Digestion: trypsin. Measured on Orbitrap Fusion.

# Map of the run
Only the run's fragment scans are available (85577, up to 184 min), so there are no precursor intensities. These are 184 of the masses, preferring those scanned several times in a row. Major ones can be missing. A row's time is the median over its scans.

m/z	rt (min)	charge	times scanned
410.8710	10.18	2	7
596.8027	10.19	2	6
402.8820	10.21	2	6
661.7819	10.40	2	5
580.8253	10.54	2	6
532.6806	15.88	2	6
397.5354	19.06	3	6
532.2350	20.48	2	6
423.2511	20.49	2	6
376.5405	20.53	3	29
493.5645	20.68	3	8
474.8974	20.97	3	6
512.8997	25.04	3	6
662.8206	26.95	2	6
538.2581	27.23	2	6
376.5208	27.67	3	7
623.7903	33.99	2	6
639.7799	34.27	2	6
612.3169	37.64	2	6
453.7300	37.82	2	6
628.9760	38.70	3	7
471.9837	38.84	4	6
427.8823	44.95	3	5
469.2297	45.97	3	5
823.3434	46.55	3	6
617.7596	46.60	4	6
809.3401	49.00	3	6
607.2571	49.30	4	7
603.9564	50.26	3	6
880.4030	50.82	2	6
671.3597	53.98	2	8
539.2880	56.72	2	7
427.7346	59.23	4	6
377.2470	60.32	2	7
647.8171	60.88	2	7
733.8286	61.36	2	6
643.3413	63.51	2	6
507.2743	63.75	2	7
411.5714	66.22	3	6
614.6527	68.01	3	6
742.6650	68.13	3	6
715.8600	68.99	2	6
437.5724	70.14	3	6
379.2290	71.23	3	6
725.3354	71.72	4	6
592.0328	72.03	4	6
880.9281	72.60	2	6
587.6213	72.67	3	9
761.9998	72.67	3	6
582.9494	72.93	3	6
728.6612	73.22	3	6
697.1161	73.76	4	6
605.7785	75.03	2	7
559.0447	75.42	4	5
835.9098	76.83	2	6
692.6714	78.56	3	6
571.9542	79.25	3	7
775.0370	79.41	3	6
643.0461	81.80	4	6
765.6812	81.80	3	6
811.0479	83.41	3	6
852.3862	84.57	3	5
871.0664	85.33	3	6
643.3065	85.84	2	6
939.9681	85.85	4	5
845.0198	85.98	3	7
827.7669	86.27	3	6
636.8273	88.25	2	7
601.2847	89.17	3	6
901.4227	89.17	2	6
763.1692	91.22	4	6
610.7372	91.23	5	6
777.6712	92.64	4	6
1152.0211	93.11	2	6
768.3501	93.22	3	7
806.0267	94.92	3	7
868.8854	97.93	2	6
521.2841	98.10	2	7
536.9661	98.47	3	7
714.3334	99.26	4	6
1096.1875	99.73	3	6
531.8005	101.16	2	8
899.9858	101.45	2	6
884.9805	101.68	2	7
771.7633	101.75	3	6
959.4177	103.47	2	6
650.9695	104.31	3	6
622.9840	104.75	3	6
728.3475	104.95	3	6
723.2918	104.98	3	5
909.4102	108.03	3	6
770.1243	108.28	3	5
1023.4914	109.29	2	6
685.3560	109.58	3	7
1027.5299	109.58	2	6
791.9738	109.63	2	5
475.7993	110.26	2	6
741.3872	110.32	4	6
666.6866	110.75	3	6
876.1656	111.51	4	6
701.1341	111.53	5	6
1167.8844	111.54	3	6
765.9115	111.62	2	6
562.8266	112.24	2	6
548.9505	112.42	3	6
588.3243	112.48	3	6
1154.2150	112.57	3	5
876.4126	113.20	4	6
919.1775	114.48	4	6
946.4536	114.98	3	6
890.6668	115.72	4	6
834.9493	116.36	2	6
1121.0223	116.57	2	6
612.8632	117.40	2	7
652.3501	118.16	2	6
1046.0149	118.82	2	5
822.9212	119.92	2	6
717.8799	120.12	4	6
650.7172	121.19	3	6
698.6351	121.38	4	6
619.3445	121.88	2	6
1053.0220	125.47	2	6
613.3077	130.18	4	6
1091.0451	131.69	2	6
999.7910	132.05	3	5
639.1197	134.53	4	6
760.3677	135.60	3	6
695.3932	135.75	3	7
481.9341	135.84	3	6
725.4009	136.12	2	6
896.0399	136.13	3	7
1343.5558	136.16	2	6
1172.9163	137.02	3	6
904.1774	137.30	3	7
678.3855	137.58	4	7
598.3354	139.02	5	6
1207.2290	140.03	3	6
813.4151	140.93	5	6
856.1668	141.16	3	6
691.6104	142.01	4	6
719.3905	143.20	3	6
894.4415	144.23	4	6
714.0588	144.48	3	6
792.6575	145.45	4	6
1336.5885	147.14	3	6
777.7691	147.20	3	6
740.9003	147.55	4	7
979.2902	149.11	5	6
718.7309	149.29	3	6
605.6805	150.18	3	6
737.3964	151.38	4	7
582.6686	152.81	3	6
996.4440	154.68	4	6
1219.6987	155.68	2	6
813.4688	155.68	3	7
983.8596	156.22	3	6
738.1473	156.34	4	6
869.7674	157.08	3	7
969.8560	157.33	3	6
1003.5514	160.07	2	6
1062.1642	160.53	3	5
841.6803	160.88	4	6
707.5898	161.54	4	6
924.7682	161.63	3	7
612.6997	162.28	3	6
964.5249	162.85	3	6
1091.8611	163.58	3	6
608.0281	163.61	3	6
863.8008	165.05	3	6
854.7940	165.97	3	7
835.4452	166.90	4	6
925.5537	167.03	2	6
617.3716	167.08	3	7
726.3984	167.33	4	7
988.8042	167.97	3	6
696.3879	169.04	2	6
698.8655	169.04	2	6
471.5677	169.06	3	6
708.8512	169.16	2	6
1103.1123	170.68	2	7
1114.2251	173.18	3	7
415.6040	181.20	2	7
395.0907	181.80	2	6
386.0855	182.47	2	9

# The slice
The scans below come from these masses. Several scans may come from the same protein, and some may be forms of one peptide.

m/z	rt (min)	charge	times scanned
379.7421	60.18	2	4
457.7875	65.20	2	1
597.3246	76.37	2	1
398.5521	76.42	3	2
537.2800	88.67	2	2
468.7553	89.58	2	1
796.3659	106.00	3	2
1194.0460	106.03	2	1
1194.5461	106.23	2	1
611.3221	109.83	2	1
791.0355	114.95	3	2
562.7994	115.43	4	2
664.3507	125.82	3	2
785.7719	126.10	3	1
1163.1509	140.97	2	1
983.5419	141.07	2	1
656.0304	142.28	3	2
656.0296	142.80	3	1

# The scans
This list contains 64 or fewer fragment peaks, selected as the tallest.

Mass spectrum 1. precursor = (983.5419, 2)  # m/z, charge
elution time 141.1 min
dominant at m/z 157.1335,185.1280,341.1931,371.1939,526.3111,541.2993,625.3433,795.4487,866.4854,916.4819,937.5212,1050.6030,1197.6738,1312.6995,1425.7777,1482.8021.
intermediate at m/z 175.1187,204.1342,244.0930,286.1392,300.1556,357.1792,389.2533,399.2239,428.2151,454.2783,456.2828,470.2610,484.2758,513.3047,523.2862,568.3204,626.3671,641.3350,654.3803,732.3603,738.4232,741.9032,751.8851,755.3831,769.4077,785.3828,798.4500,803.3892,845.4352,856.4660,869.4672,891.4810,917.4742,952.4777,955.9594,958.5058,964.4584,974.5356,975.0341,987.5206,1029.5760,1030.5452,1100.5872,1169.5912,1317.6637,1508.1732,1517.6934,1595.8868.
Likeliest peptide: AIADLGIDFLAAGIGNIHGK (high)
Ion assignments: [(1312.6995, "y13"), (937.5212, "y10"), (866.4854, "y9"), (795.4487, "y8"), (1482.8021, "y15"), (625.3433, "y6"), (371.1939, "b4"), (541.2993, "b6"), (1197.6738, "y12"), (1050.6030, "y11"), (157.1335, "a2"), (341.1931, "y3"), (916.4819, "b9"), (185.1280, "b2"), (1425.7777, "y14"), (738.4232, "y7"), (654.3803, "b7"), (975.0341, "precursor-NH3²⁺"), (484.2758, "b5"), (891.4810, "y18²⁺"), (798.4500, "y16²⁺"), (769.4077, "b8"), (456.2828, "a5"), (454.2783, "y4"), (357.1792, "int ADLG"), (513.3047, "a6"), (974.5356, "precursor-H2O²⁺"), (523.2862, "b6-H2O"), (286.1392, "int DLG"), (1595.8868, "y16"), (568.3204, "y5"), (741.9032, "y15²⁺"), (399.2239, "int DLGI"), (204.1342, "y2"), (1100.5872, "b11")]
Probable second peptide in the scan: LADDDDLHPYDTEDNFDQFVKDFATEINDHTIR, charge 4, m/z 981.94; its peaks: y1 175.1187, b3 300.1556, y3 389.2533, y4 526.3111, y5 641.3350, y6 755.3831, y10 1169.5912

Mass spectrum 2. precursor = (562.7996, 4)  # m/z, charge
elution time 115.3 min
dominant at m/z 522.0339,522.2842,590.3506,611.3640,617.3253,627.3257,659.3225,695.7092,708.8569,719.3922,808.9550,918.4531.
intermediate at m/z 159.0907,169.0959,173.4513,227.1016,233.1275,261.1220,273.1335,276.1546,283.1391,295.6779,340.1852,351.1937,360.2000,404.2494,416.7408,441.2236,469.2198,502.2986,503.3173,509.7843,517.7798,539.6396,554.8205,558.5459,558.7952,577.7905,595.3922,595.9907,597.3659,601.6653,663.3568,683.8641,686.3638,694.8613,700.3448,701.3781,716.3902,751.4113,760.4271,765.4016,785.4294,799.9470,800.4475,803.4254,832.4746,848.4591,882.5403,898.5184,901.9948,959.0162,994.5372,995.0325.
Likeliest peptide: YPANWPGLRFDVLESVKEK (high)
Ion assignments: [(808.9550, "y14²⁺"), (522.2842, "y18⁴⁺+i"), (522.0339, "y18⁴⁺"), (719.3922, "y6"), (590.3506, "y5"), (708.8569, "b12²⁺"), (659.3225, "b11²⁺"), (695.7092, "y18³⁺"), (159.0907, "imm W"), (901.9948, "y15²⁺"), (701.3781, "y6-H2O"), (233.1275, "a2"), (959.0162, "y16²⁺"), (404.2494, "y3"), (686.3638, "int PGLRFD"), (765.4016, "b13²⁺"), (295.6779, "y5²⁺"), (283.1391, "int PAN"), (261.1220, "b2"), (760.4271, "y13²⁺"), (663.3568, "y17³⁺"), (539.6396, "y14³⁺"), (800.4475, "y14-NH3²⁺"), (503.3173, "y4"), (995.0325, "y17²⁺+i"), (799.9470, "y14-H2O²⁺"), (832.4746, "y7"), (351.1937, "y6-H2O²⁺"), (169.0959, "int PA"), (558.5459, "precursor-NH3⁴⁺"), (700.3448, "b12-NH3²⁺"), (416.7408, "y7²⁺"), (276.1546, "y2"), (469.2198, "int PANW"), (601.6653, "y15³⁺"), (994.5372, "y17²⁺"), (558.7952, "precursor-NH3⁴⁺+i"), (360.2000, "y6²⁺")]

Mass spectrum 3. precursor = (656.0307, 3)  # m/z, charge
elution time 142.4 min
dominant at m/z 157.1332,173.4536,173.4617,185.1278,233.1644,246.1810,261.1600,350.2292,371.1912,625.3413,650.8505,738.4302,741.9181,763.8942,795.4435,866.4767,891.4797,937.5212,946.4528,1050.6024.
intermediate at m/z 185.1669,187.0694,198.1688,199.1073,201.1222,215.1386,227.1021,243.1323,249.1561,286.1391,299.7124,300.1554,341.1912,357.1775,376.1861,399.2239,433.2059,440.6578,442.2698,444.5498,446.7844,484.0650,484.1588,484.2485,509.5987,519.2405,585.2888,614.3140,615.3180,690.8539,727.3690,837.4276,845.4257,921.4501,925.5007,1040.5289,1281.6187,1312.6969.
Same neutral mass as scan 1, in a different charge state. Shared peaks include that scan's y6, y7, y8, y9, y10, y11, y13 and y18²⁺.
Likeliest peptide: AIADLGIDFLAAGIGNIHGK (high)
Ion assignments: [(157.1332, "a2"), (937.5212, "y10"), (795.4435, "y8"), (185.1278, "b2"), (866.4767, "y9"), (625.3413, "y6"), (891.4797, "y18²⁺"), (233.1644, "int FL-CO"), (371.1912, "b4"), (1050.6024, "y11"), (738.4302, "y7"), (261.1600, "int FL"), (341.1912, "y3"), (1312.6969, "y13"), (286.1391, "int DLG"), (357.1775, "int ADLG"), (300.1554, "int IAD"), (376.1861, "int IDF"), (433.2059, "int GIDF"), (399.2239, "int DLGI"), (187.0694, "int AD")]

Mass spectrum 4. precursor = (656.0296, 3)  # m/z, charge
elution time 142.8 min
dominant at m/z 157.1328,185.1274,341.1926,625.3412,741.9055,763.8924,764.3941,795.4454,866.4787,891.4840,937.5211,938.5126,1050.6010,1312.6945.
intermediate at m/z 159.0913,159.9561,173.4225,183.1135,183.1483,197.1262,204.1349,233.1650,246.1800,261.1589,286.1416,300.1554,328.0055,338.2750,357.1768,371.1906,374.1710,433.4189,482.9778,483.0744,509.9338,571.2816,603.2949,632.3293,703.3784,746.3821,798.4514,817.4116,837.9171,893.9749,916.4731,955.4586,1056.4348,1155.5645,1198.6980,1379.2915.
The same neutral mass as scan 1, at another charge, but 2 min later. The peaks in common include that scan's y8, y9, y10, y11, y13, y15²⁺, y16²⁺ and y18²⁺.
Likeliest peptide: AIADLGIDFLAAGIGNIHGK (high)
Ion assignments: [(157.1328, "a2"), (866.4787, "y9"), (795.4454, "y8"), (937.5211, "y10"), (625.3412, "y6"), (185.1274, "b2"), (891.4840, "y18²⁺"), (741.9055, "y15²⁺"), (341.1926, "y3"), (1312.6945, "y13"), (1050.6010, "y11"), (371.1906, "b4"), (286.1416, "int DLG"), (916.4731, "b9"), (233.1650, "int FL-CO"), (300.1554, "int IAD"), (357.1768, "int ADLG"), (798.4514, "y16²⁺"), (261.1589, "int FL"), (204.1349, "y2")]

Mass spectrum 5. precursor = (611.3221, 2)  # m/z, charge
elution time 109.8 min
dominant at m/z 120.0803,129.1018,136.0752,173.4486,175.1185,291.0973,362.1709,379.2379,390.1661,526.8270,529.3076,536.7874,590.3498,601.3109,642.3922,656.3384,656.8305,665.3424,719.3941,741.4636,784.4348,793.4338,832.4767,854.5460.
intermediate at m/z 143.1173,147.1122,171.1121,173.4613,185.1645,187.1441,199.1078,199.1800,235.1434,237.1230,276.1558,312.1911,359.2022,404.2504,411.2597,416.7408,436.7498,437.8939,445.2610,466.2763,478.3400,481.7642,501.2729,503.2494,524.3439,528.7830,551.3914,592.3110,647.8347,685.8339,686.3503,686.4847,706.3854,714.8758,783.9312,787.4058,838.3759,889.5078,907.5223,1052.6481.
Against scan 2, the neutral mass is about 1026.54 Da lighter. Shared peaks include scan 2's y2, y3, y5, y6, y7 and y7²⁺.
Likeliest peptide: [+27.9949]-FDVLESVKEK (medium)
Ion assignments: [(832.4767, "y7"), (719.3941, "y6"), (390.1661, "b3"), (129.1018, "y1-H2O"), (120.0803, "imm F"), (590.3498, "y5"), (362.1709, "a3"), (291.0973, "b2"), (147.1122, "y1"), (404.2504, "y3"), (276.1558, "y2"), (466.2763, "y8²⁺"), (416.7408, "y7²⁺"), (503.2494, "b4")]

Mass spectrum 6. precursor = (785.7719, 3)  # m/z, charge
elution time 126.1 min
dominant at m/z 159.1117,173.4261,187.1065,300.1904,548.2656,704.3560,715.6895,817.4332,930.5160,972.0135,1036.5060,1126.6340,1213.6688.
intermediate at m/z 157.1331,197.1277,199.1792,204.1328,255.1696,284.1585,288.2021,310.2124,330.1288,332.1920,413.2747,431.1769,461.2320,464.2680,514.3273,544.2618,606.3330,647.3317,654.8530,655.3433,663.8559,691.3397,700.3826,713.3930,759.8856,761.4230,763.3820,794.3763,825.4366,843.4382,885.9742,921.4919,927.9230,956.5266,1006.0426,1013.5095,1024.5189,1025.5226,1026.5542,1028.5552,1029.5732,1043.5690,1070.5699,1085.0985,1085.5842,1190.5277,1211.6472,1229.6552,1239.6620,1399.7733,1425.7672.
Likeliest peptide: SVLLTAEELK[+58.0055]SPVILGVSEGAGK (medium)
Ion assignments: [(704.3560, "y8"), (187.1065, "b2"), (1126.6340, "y12"), (817.4332, "y9"), (1213.6688, "y13"), (300.1904, "b3"), (159.1117, "a2"), (548.2656, "y6"), (930.5160, "y10"), (972.0135, "y19²⁺"), (1229.6552, "b11"), (647.3317, "y7"), (1399.7733, "y14"), (956.5266, "b9"), (921.4919, "y18²⁺"), (1085.0985, "y21²⁺"), (1029.5732, "y11"), (1028.5552, "y20²⁺"), (431.1769, "int TAEE"), (1211.6472, "b11-H2O"), (332.1920, "y4"), (843.4382, "b8"), (461.2320, "y5"), (197.1277, "int PV"), (1425.7672, "b13"), (204.1328, "y2"), (413.2747, "b4"), (330.1288, "int AEE"), (606.3330, "b11-H2O²⁺"), (310.2124, "int PVI"), (885.9742, "y17²⁺"), (825.4366, "b8-H2O"), (663.8559, "b12²⁺"), (700.3826, "y14²⁺"), (655.3433, "b12-NH3²⁺"), (514.3273, "b5"), (713.3930, "b13²⁺"), (654.8530, "b12-H2O²⁺"), (284.1585, "int SPV"), (761.4230, "b14-NH3²⁺")]

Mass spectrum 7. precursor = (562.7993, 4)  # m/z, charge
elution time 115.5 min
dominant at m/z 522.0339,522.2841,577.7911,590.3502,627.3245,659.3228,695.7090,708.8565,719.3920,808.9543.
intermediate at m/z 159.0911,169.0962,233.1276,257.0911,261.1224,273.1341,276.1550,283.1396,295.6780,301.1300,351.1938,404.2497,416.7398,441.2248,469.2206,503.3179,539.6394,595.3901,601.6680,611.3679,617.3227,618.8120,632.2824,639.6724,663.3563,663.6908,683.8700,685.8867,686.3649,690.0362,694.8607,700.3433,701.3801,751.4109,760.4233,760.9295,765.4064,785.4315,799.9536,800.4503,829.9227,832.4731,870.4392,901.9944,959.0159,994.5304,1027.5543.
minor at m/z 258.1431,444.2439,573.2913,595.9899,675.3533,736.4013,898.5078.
Same precursor as scan 2 and at about the same time. Shared peaks include that scan's y14³⁺, y15²⁺, y15³⁺, y16²⁺, y17²⁺, y17³⁺, y18³⁺ and y18⁴⁺.
Likeliest peptide: YPANWPGLRFDVLESVKEK (high)
Ion assignments: [(808.9543, "y14²⁺"), (719.3920, "y6"), (659.3228, "b11²⁺"), (522.0339, "y18⁴⁺"), (522.2841, "y18⁴⁺+i"), (708.8565, "b12²⁺"), (590.3502, "y5"), (695.7090, "y18³⁺"), (901.9944, "y15²⁺"), (159.0911, "imm W"), (283.1396, "int PAN"), (701.3801, "y6-H2O"), (295.6780, "y5²⁺"), (404.2497, "y3"), (233.1276, "a2"), (959.0159, "y16²⁺"), (686.3649, "int PGLRFD"), (539.6394, "y14³⁺"), (765.4064, "b13²⁺"), (760.9295, "y13²⁺+i"), (800.4503, "y14-NH3²⁺"), (273.1341, "int NW-CO"), (261.1224, "b2"), (760.4233, "y13²⁺"), (799.9536, "y14-H2O²⁺"), (503.3179, "y4"), (663.6908, "y17³⁺+i"), (351.1938, "y6-H2O²⁺"), (832.4731, "y7"), (169.0962, "int PA"), (994.5304, "y17²⁺"), (469.2206, "int PANW"), (829.9227, "b14²⁺"), (276.1550, "y2"), (700.3433, "b12-NH3²⁺"), (639.6724, "y16³⁺"), (416.7398, "y7²⁺"), (601.6680, "y15³⁺"), (751.4109, "y13-H2O²⁺"), (663.3563, "y17³⁺"), (301.1300, "int NW"), (632.2824, "b5"), (258.1431, "y2-H2O"), (444.2439, "int ESVK")]

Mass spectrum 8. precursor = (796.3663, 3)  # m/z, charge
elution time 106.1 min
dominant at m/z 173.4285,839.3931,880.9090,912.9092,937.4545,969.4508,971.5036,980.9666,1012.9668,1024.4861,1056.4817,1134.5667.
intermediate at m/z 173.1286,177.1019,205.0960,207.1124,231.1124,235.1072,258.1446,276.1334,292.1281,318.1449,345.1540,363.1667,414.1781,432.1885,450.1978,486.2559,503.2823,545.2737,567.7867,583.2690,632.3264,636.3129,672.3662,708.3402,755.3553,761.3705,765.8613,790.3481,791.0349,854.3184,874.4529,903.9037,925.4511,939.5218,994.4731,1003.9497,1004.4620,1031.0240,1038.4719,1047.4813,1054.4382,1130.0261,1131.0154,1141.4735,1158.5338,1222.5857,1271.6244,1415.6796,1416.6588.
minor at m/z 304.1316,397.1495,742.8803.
Likeliest peptide: AGFSSIM[+15.9949]FDGSHYPIEENIEK (high)
Ion assignments: [(971.5036, "y8"), (912.9092, "y15²⁺"), (1056.4817, "b19²⁺"), (1012.9668, "y17²⁺"), (969.4508, "y16²⁺"), (839.3931, "y14²⁺"), (1134.5667, "y9"), (880.9090, "y15-CH4SO²⁺"), (980.9666, "y17-CH4SO²⁺"), (937.4545, "y16-CH4SO²⁺"), (765.8613, "y13²⁺"), (708.3402, "y12²⁺"), (276.1334, "b3"), (761.3705, "y6"), (235.1072, "int FS"), (1415.6796, "y12"), (567.7867, "y9²⁺"), (486.2559, "y8²⁺"), (632.3264, "y5"), (1271.6244, "y10"), (503.2823, "y4"), (1004.4620, "y17-NH3²⁺"), (177.1019, "int GF-CO"), (363.1667, "b4"), (345.1540, "b4-H2O"), (207.1124, "int FS-CO"), (258.1446, "y2-H2O"), (636.3129, "y10²⁺"), (432.1885, "b5-H2O"), (1130.0261, "y19²⁺"), (545.2737, "b6-H2O"), (874.4529, "y7"), (292.1281, "int GFS"), (903.9037, "y15-H2O²⁺"), (583.2690, "int PIEEN"), (450.1978, "b5"), (1158.5338, "y20²⁺"), (205.0960, "int GF"), (397.1495, "int DGSH")]

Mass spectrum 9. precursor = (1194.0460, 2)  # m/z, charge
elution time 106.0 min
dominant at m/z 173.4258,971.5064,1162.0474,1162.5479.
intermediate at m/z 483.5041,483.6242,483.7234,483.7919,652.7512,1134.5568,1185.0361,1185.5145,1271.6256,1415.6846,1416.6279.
The same neutral mass as scan 8, at another charge and at about the same time. The peaks in common include that scan's y8, y9, y10 and y12.
Likeliest peptide: AGFSSIM[+15.9949]FDGSHYPIEENIEK (low)
Ion assignments: [(1162.5479, "precursor-CH4SO²⁺+i"), (971.5064, "y8"), (1162.0474, "precursor-CH4SO²⁺"), (1415.6846, "y12"), (1134.5568, "y9"), (1271.6256, "y10"), (1185.0361, "precursor-H2O²⁺"), (1185.5145, "precursor-NH3²⁺")]

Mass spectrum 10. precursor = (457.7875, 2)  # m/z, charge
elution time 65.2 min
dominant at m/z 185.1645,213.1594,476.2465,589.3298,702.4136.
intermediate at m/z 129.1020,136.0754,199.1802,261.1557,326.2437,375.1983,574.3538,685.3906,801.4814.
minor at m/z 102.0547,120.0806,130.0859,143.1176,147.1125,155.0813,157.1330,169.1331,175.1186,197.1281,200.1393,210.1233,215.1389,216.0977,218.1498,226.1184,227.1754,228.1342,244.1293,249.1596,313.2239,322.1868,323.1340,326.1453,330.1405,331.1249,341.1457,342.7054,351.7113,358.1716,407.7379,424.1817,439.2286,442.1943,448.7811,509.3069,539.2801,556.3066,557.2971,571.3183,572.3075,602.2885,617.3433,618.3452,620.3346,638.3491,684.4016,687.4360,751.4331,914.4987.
Likeliest peptide: IVLVAGTNK (medium)
Ion assignments: [(185.1645, "a2"), (702.4136, "y7"), (213.1594, "b2"), (589.3298, "y6"), (129.1020, "y1-H2O"), (801.4814, "y8"), (326.2437, "b3"), (685.3906, "y7-NH3"), (261.1557, "y2"), (684.4016, "y7-H2O"), (147.1125, "y1"), (751.4331, "b8-NH3"), (228.1342, "int VAG"), (571.3183, "y6-H2O"), (216.0977, "int TN"), (572.3075, "y6-NH3"), (244.1293, "y2-NH3"), (342.7054, "y7-H2O²⁺"), (130.0859, "y1-NH3"), (351.7113, "y7²⁺"), (448.7811, "precursor-H2O²⁺")]

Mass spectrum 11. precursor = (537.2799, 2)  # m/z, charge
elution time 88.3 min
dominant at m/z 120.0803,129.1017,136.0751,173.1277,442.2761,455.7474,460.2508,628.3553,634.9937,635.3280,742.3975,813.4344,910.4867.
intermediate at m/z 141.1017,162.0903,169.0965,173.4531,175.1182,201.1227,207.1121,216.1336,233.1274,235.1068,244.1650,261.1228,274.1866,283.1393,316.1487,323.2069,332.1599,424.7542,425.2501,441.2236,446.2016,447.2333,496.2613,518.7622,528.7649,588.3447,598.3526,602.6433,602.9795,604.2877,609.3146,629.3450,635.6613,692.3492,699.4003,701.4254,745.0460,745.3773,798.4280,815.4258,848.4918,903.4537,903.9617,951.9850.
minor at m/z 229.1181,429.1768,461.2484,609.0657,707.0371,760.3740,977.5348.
Likeliest peptide: YPANWPGLR (high)
Ion assignments: [(455.7474, "y8²⁺"), (813.4344, "y7"), (442.2761, "y4"), (742.3975, "y6"), (136.0751, "imm Y"), (628.3553, "y5"), (910.4867, "y8"), (261.1228, "b2"), (233.1274, "a2"), (283.1393, "int PAN"), (175.1182, "y1"), (447.2333, "y8-NH3²⁺"), (528.7649, "precursor-NH3²⁺"), (169.0965, "int PA"), (332.1599, "b3"), (425.2501, "y4-NH3"), (141.1017, "int PA-CO"), (446.2016, "b4"), (429.1768, "b4-NH3")]

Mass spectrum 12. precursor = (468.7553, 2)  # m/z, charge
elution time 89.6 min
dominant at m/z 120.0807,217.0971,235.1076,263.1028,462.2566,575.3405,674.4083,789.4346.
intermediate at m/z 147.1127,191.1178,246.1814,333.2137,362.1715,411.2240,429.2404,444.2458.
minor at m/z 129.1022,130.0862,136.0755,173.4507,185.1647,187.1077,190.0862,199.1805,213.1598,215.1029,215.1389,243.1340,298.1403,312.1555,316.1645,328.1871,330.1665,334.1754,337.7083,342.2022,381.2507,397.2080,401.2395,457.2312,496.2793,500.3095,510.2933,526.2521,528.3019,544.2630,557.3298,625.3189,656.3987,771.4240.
Likeliest peptide: FDVLESVK (high)
Ion assignments: [(120.0807, "imm F"), (674.4083, "y6"), (263.1028, "b2"), (575.3405, "y5"), (789.4346, "y7"), (235.1076, "a2"), (462.2566, "y4"), (333.2137, "y3"), (147.1127, "y1"), (362.1715, "b3"), (444.2458, "y4-H2O"), (246.1814, "y2"), (129.1022, "y1-H2O"), (243.1340, "int LE"), (330.1665, "int LES"), (213.1598, "int VL"), (185.1647, "int VL-CO"), (130.0862, "y1-NH3"), (312.1555, "int LES-H2O"), (328.1871, "int DVL"), (771.4240, "y7-H2O"), (457.2312, "int DVLE"), (187.1077, "int SV"), (342.2022, "int VLE"), (215.1029, "int DV"), (656.3987, "y6-H2O"), (215.1389, "int LE-CO"), (334.1754, "a3"), (337.7083, "y6²⁺"), (557.3298, "y5-H2O")]

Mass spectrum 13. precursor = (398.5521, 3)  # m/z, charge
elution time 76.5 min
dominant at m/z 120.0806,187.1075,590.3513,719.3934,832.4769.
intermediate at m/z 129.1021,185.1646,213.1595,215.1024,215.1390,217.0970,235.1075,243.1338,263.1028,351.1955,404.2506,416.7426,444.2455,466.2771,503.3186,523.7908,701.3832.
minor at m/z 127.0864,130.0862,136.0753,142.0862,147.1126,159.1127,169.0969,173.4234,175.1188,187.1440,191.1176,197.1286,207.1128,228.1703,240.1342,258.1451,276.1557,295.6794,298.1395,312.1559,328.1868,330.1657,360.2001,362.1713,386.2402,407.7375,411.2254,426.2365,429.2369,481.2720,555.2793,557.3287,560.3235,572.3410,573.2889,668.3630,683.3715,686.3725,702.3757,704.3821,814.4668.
Relative to scan 12, this peptide measures about 257.14 Da heavier. Shared peaks include scan 12's b2, b3 and y1. Shifted by that mass, divided by the ion's charge: scan 12's y2 to 503.3186 (y4 here), y3 to 590.3513 (y5 here), y4 to 719.3934 (y6 here), y5 to 832.4769 (y7 here), y6²⁺ to 466.2771 (y8²⁺ here).
Likeliest peptide: FDVLESVKEK (high)
Ion assignments: [(120.0806, "imm F"), (719.3934, "y6"), (187.1075, "int SV"), (832.4769, "y7"), (590.3513, "y5"), (215.1024, "int DV"), (185.1646, "int VL-CO"), (416.7426, "y7²⁺"), (129.1021, "y1-H2O"), (235.1075, "a2"), (263.1028, "b2"), (404.2506, "y3"), (701.3832, "y6-H2O"), (215.1390, "int LE-CO"), (243.1338, "int LE"), (523.7908, "y9²⁺"), (466.2771, "y8²⁺"), (213.1595, "int VL"), (503.3186, "y4"), (351.1955, "y6-H2O²⁺"), (444.2455, "int ESVK"), (276.1557, "y2"), (147.1126, "y1"), (258.1451, "y2-H2O"), (362.1713, "b3"), (130.0862, "y1-NH3"), (328.1868, "int DVL"), (386.2402, "y3-H2O"), (407.7375, "y7-H2O²⁺"), (814.4668, "y7-H2O"), (330.1657, "int LES"), (228.1703, "int VK"), (572.3410, "y5-H2O"), (429.2369, "int VLES"), (295.6794, "y5²⁺"), (169.0969, "int SV-H2O"), (312.1559, "int LES-H2O"), (159.1127, "int SV-CO"), (360.2001, "y6²⁺")]

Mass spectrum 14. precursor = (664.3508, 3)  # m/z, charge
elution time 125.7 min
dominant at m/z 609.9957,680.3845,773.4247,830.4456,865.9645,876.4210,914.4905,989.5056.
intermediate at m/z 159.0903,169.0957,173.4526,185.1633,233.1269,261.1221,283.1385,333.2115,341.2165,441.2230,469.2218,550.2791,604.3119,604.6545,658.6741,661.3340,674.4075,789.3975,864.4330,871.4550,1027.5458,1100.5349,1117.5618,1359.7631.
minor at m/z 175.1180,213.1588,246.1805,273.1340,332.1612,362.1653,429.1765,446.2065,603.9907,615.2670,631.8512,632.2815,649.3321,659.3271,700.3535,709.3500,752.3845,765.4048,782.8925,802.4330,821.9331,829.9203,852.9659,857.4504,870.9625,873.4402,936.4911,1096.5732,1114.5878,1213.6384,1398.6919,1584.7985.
Compared with scan 7, the neutral mass is about 257.14 Da lighter. Recurring here: that scan's b2, b5, b11²⁺, b13²⁺ and b14²⁺. Shifted by that mass, divided by the ion's charge: that scan's y4 to 246.1805 (y2 here), y5 to 333.2115 (y3 here), y13²⁺ to 631.8512 (y11²⁺ here), y14²⁺ to 680.3845 (y12²⁺ here), y15²⁺ to 773.4247 (y13²⁺ here).
Likeliest peptide: YPANWPGLRFDVLESVK (high)
Ion assignments: [(865.9645, "y15²⁺"), (609.9957, "y16³⁺"), (680.3845, "y12²⁺"), (830.4456, "y14²⁺"), (914.4905, "y16²⁺"), (773.4247, "y13²⁺"), (233.1269, "a2"), (261.1221, "b2"), (283.1385, "int PAN"), (333.2115, "y3"), (185.1633, "int VL-CO"), (169.0957, "int PA"), (1359.7631, "y12"), (159.0903, "imm W"), (658.6741, "precursor-NH3³⁺"), (674.4075, "y6"), (469.2218, "int PANW"), (864.4330, "b15-H2O²⁺"), (659.3271, "b11²⁺"), (765.4048, "b13²⁺"), (631.8512, "y11²⁺"), (446.2065, "b4"), (429.1765, "b4-NH3"), (332.1612, "b3"), (873.4402, "b15²⁺"), (246.1805, "y2"), (213.1588, "int VL"), (857.4504, "y15-NH3²⁺"), (829.9203, "b14²⁺"), (936.4911, "y8"), (700.3535, "b12-NH3²⁺"), (1398.6919, "b12-H2O"), (632.2815, "b5"), (821.9331, "y14-NH3²⁺")]

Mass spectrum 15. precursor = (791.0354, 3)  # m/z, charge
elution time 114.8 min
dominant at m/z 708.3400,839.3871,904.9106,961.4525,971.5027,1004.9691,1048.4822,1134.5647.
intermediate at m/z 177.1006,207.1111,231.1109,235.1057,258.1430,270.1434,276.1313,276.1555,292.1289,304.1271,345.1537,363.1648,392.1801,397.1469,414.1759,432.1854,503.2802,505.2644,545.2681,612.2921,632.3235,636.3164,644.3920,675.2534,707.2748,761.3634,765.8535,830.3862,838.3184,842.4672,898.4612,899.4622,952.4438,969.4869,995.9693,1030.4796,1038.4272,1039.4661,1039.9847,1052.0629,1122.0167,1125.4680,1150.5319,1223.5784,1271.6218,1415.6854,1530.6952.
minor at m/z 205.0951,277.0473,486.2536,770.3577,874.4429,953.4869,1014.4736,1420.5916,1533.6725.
Against scan 8, the neutral mass is about 15.99 Da lighter. Recurring here: that scan's y8²⁺, y9, y10, y10²⁺, y12, y12²⁺, y13²⁺ and y14²⁺. Moved by the same mass, divided by the ion's charge: scan 8's b19²⁺ to 1048.4822, y15²⁺ to 904.9106, y16²⁺ to 961.4525, y17²⁺ to 1004.9691, y19²⁺ to 1122.0167.
Likeliest peptide: AGFSSIMFDGSHYPIEENIEK (high)
Ion assignments: [(904.9106, "y15²⁺"), (971.5027, "y8"), (1048.4822, "b19²⁺"), (1004.9691, "y17²⁺"), (839.3871, "y14²⁺"), (961.4525, "y16²⁺"), (1134.5647, "y9"), (708.3400, "y12²⁺"), (765.8535, "y13²⁺"), (761.3634, "y6"), (1039.4661, "b19-H2O²⁺"), (363.1648, "b4"), (632.3235, "y5"), (545.2681, "b6-H2O"), (235.1057, "int FS"), (258.1430, "y2-H2O"), (1271.6218, "y10"), (276.1313, "b3"), (1415.6854, "y12"), (503.2802, "y4"), (276.1555, "y2"), (177.1006, "int GF-CO"), (1122.0167, "y19²⁺"), (1150.5319, "y20²⁺"), (207.1111, "int FS-CO"), (995.9693, "y17-H2O²⁺"), (432.1854, "b5-H2O"), (397.1469, "int DGSH"), (345.1537, "b4-H2O"), (830.3862, "y14-H2O²⁺"), (636.3164, "y10²⁺"), (292.1289, "int GFS"), (1530.6952, "y13"), (952.4438, "y16-H2O²⁺"), (874.4429, "y7"), (486.2536, "y8²⁺"), (953.4869, "y8-H2O"), (205.0951, "int GF")]

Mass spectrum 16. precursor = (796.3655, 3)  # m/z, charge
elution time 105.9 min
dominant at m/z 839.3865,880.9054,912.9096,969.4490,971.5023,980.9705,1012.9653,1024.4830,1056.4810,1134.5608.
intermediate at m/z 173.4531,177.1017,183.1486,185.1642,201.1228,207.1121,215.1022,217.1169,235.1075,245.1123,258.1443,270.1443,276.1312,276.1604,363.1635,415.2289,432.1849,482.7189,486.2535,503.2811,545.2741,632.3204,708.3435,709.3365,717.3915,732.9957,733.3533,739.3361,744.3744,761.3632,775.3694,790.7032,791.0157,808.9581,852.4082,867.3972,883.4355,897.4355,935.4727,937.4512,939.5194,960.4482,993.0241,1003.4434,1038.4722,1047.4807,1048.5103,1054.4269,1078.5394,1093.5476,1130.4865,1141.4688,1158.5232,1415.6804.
Same precursor as scan 8 and at about the same time. The peaks in common include scan 8's y9, y12, y12²⁺, y14²⁺, y15²⁺, y16²⁺, y17²⁺ and y20²⁺.
Likeliest peptide: AGFSSIM[+15.9949]FDGSHYPIEENIEK (high)
Ion assignments: [(971.5023, "y8"), (1056.4810, "b19²⁺"), (912.9096, "y15²⁺"), (1012.9653, "y17²⁺"), (839.3865, "y14²⁺"), (969.4490, "y16²⁺"), (1134.5608, "y9"), (980.9705, "y17-CH4SO²⁺"), (880.9054, "y15-CH4SO²⁺"), (761.3632, "y6"), (937.4512, "y16-CH4SO²⁺"), (708.3435, "y12²⁺"), (276.1312, "b3"), (486.2535, "y8²⁺"), (363.1635, "b4"), (1415.6804, "y12"), (207.1121, "int FS-CO"), (1047.4807, "b19-H2O²⁺"), (1158.5232, "y20²⁺"), (503.2811, "y4"), (201.1228, "int SI"), (235.1075, "int FS"), (432.1849, "b5-H2O"), (545.2741, "b6-H2O"), (632.3204, "y5"), (790.7032, "precursor-NH3³⁺"), (960.4482, "y16-H2O²⁺"), (276.1604, "y2"), (258.1443, "y2-H2O")]

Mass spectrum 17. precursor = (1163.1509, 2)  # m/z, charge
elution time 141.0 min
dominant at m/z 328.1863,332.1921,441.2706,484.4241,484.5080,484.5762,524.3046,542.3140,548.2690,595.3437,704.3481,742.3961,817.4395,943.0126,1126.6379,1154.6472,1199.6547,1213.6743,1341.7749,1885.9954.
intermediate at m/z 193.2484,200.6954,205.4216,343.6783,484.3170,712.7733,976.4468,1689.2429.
Likeliest peptide: [+27.9949]-SVLLTAEELKSPVILGVSEGAGK (fairly high)
Ion assignments: [(1213.6743, "y13"), (1126.6379, "y12"), (328.1863, "b3"), (595.3437, "b6-H2O"), (1154.6472, "precursor-NH3²⁺"), (441.2706, "b4"), (548.2690, "y6"), (542.3140, "b5"), (1199.6547, "b11"), (742.3961, "b7"), (332.1921, "y4"), (1341.7749, "y14"), (943.0126, "y19²⁺"), (817.4395, "y9"), (704.3481, "y8"), (524.3046, "b5-H2O")]

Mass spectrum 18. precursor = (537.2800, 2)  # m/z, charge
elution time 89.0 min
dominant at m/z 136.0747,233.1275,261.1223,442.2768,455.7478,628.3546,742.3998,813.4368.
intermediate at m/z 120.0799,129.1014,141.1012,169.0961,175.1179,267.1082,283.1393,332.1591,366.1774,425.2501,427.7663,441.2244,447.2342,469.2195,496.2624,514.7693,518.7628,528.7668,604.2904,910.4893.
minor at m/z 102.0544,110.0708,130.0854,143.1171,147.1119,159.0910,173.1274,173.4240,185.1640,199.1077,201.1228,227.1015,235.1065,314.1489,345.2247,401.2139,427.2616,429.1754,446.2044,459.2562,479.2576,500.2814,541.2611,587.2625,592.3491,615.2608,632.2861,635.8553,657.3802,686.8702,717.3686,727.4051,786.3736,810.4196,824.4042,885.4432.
The same precursor as scan 11. Recurring here: that scan's b4, y1, y4, y5, y6, y7, y8 and y8²⁺.
Likeliest peptide: YPANWPGLR (high)
Ion assignments: [(455.7478, "y8²⁺"), (813.4368, "y7"), (442.2768, "y4"), (742.3998, "y6"), (136.0747, "imm Y"), (628.3546, "y5"), (233.1275, "a2"), (261.1223, "b2"), (910.4893, "y8"), (447.2342, "y8-NH3²⁺"), (283.1393, "int PAN"), (175.1179, "y1"), (169.0961, "int PA"), (528.7668, "precursor-NH3²⁺"), (141.1012, "int PA-CO"), (332.1591, "b3"), (469.2195, "int PANW"), (604.2904, "a5"), (425.2501, "y4-NH3"), (429.1754, "b4-NH3"), (446.2044, "b4"), (159.0910, "imm W"), (615.2608, "b5-NH3"), (632.2861, "b5"), (345.2247, "y3"), (314.1489, "b3-H2O")]

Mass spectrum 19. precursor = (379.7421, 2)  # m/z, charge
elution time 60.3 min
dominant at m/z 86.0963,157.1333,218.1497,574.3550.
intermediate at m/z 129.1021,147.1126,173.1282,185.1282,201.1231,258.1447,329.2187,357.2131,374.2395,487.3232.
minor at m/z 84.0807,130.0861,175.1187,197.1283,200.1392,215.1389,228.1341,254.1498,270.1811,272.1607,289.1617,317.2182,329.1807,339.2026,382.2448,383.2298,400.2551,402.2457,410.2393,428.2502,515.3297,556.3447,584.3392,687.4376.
Likeliest peptide: AISLGVAK (high)
Ion assignments: [(157.1333, "a2"), (574.3550, "y6"), (86.0963, "imm L/I"), (218.1497, "y2"), (374.2395, "y4"), (185.1282, "b2"), (258.1447, "int SLG"), (129.1021, "y1-H2O"), (201.1231, "y2-NH3"), (357.2131, "y4-NH3"), (147.1126, "y1"), (487.3232, "y5"), (200.1392, "y2-H2O"), (317.2182, "y3"), (130.0861, "y1-NH3"), (254.1498, "b3-H2O"), (228.1341, "int GVA"), (272.1607, "b3"), (687.4376, "y7"), (556.3447, "y6-H2O"), (84.0807, "imm K-NH3"), (270.1811, "int LGV")]

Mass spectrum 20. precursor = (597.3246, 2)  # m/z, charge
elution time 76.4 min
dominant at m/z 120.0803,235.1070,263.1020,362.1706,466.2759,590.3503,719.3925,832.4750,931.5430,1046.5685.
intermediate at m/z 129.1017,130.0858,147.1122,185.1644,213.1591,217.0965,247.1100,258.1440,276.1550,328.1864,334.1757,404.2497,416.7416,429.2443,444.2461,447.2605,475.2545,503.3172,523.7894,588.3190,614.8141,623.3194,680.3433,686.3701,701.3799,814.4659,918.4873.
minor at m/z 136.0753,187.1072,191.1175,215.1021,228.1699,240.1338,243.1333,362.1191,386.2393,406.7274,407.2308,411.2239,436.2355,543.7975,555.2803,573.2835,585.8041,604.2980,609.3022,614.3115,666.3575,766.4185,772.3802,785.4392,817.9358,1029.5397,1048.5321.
The same neutral mass as scan 13, in a different charge state and at about the same time. Shared peaks include that scan's y3, y4, y5, y6, y7, y7²⁺, y8²⁺ and y9²⁺.
Likeliest peptide: FDVLESVKEK (high)
Ion assignments: [(832.4750, "y7"), (719.3925, "y6"), (263.1020, "b2"), (362.1706, "b3"), (931.5430, "y8"), (590.3503, "y5"), (120.0803, "imm F"), (466.2759, "y8²⁺"), (235.1070, "a2"), (1046.5685, "y9"), (523.7894, "y9²⁺"), (404.2497, "y3"), (129.1017, "y1-H2O"), (701.3799, "y6-H2O"), (147.1122, "y1"), (185.1644, "int VL-CO"), (503.3172, "y4"), (213.1591, "int VL"), (276.1550, "y2"), (334.1757, "a3"), (918.4873, "b8"), (475.2545, "b4"), (416.7416, "y7²⁺"), (328.1864, "int DVL"), (447.2605, "a4"), (588.3190, "precursor-H2O²⁺"), (444.2461, "int ESVK"), (258.1440, "y2-H2O"), (130.0858, "y1-NH3"), (814.4659, "y7-H2O"), (243.1333, "int LE"), (187.1072, "int SV"), (604.2980, "b5"), (215.1021, "int DV"), (386.2393, "y3-H2O"), (772.3802, "b7-H2O"), (228.1699, "int VK")]

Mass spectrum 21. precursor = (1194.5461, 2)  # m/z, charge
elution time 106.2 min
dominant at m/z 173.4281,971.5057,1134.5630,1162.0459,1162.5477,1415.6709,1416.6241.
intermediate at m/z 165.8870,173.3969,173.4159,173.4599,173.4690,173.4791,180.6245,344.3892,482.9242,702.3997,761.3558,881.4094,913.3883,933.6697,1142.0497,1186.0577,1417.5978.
Likeliest peptide: AGFSSIM[+15.9949]FDGSHYPIEENIEK picked at isotope +1 (low)
Ion assignments: [(1162.5477, "precursor-CH4SO²⁺+i"), (971.5057, "y8"), (1162.0459, "precursor-CH4SO²⁺"), (1134.5630, "y9"), (1415.6709, "y12"), (761.3558, "y6")]

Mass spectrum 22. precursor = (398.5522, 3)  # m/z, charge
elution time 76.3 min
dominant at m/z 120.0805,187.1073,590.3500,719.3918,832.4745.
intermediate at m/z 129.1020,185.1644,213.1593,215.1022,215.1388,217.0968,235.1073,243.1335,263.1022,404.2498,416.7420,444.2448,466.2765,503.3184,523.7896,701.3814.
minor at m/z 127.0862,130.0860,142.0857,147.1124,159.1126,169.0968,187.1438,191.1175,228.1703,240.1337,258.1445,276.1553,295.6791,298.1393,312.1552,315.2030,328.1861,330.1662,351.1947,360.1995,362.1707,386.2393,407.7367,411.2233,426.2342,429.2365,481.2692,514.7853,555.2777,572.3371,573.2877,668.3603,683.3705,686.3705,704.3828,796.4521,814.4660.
Same neutral mass as scan 20, at another charge and at about the same time. The peaks in common include scan 20's y3, y4, y5, y6, y7, y7²⁺, y8²⁺ and y9²⁺.
Likeliest peptide: FDVLESVKEK (high)
Ion assignments: [(120.0805, "imm F"), (719.3918, "y6"), (187.1073, "int SV"), (832.4745, "y7"), (590.3500, "y5"), (416.7420, "y7²⁺"), (215.1022, "int DV"), (185.1644, "int VL-CO"), (129.1020, "y1-H2O"), (235.1073, "a2"), (263.1022, "b2"), (404.2498, "y3"), (701.3814, "y6-H2O"), (215.1388, "int LE-CO"), (243.1335, "int LE"), (523.7896, "y9²⁺"), (213.1593, "int VL"), (466.2765, "y8²⁺"), (444.2448, "int ESVK"), (503.3184, "y4"), (276.1553, "y2"), (351.1947, "y6-H2O²⁺"), (258.1445, "y2-H2O"), (147.1124, "y1"), (362.1707, "b3"), (328.1861, "int DVL"), (130.0860, "y1-NH3"), (386.2393, "y3-H2O"), (295.6791, "y5²⁺"), (407.7367, "y7-H2O²⁺"), (814.4660, "y7-H2O"), (330.1662, "int LES"), (228.1703, "int VK"), (169.0968, "int SV-H2O"), (572.3371, "y5-H2O"), (429.2365, "int VLES"), (360.1995, "y6²⁺"), (312.1552, "int LES-H2O"), (159.1126, "int SV-CO"), (315.2030, "int SVK"), (514.7853, "y9-H2O²⁺")]

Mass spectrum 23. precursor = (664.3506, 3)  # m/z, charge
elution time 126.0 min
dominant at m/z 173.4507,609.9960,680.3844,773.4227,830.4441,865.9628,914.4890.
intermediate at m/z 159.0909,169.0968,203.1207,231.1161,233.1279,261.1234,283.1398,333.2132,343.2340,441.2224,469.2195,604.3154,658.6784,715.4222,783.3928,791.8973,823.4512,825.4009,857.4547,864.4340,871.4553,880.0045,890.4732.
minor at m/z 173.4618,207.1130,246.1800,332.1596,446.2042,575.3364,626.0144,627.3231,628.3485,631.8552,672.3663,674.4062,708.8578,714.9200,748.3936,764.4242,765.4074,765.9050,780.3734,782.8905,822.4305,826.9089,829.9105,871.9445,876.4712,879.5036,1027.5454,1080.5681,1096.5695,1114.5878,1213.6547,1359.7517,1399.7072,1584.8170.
The same precursor as scan 14 and at about the same time. The peaks in common include that scan's y11²⁺, y12, y12²⁺, y13²⁺, y14²⁺, y15²⁺, y16²⁺ and y16³⁺.
Likeliest peptide: YPANWPGLRFDVLESVK (high)
Ion assignments: [(865.9628, "y15²⁺"), (609.9960, "y16³⁺"), (680.3844, "y12²⁺"), (830.4441, "y14²⁺"), (914.4890, "y16²⁺"), (773.4227, "y13²⁺"), (233.1279, "a2"), (283.1398, "int PAN"), (261.1234, "b2"), (658.6784, "precursor-NH3³⁺"), (333.2132, "y3"), (169.0968, "int PA"), (864.4340, "b15-H2O²⁺"), (857.4547, "y15-NH3²⁺"), (159.0909, "imm W"), (469.2195, "int PANW"), (708.8578, "b12²⁺"), (631.8552, "y11²⁺"), (332.1596, "b3"), (674.4062, "y6"), (246.1800, "y2"), (765.9050, "b13²⁺+i"), (1359.7517, "y12"), (446.2042, "b4"), (575.3364, "y5"), (765.4074, "b13²⁺"), (829.9105, "b14²⁺"), (764.4242, "y13-H2O²⁺")]

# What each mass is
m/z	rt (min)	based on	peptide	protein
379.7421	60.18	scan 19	AISLGVAK	fba
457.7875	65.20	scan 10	IVLVAGTNK (uncertain)	-
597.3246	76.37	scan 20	FDVLESVKEK	fba
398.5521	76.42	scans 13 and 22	FDVLESVKEK	fba
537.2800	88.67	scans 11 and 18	YPANWPGLR	fba
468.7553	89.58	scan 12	FDVLESVK	fba
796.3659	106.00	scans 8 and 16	AGFSSIM[+15.9949]FDGSHYPIEENIEK	fba
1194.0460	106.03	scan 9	AGFSSIM[+15.9949]FDGSHYPIEENIEK (uncertain)	fba, if the peptide is right
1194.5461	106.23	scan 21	AGFSSIM[+15.9949]FDGSHYPIEENIEK picked at isotope +1 (uncertain)	fba, if the peptide is right
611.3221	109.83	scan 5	[+27.9949]-FDVLESVKEK (uncertain)	fba, if the peptide is right
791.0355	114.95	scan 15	AGFSSIMFDGSHYPIEENIEK	fba
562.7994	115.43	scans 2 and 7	YPANWPGLRFDVLESVKEK	fba
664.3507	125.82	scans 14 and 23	YPANWPGLRFDVLESVK	fba
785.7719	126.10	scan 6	SVLLTAEELK[+58.0055]SPVILGVSEGAGK (uncertain)	fba, if the peptide is right
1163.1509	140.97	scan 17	[+27.9949]-SVLLTAEELKSPVILGVSEGAGK	fba
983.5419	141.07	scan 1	AIADLGIDFLAAGIGNIHGK	fba
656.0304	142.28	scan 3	AIADLGIDFLAAGIGNIHGK	fba
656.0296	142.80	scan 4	AIADLGIDFLAAGIGNIHGK	fba

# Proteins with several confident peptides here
- Scans 1, 2, 3, 4, 7, 8, 11, 12, 13, 14, 15, 16, 17, 18, 19, 20, 22 and 23: 9 peptides of Class II fructose-1,6-bisphosphate aldolase (fba, A0A3E2VSQ5, Enterocloster citroniae). These scans cover residues 32-54, 97-117, 160-198 and 220-227 of its 287 residues. Scans 5, 6, 9 and 21 may belong here too.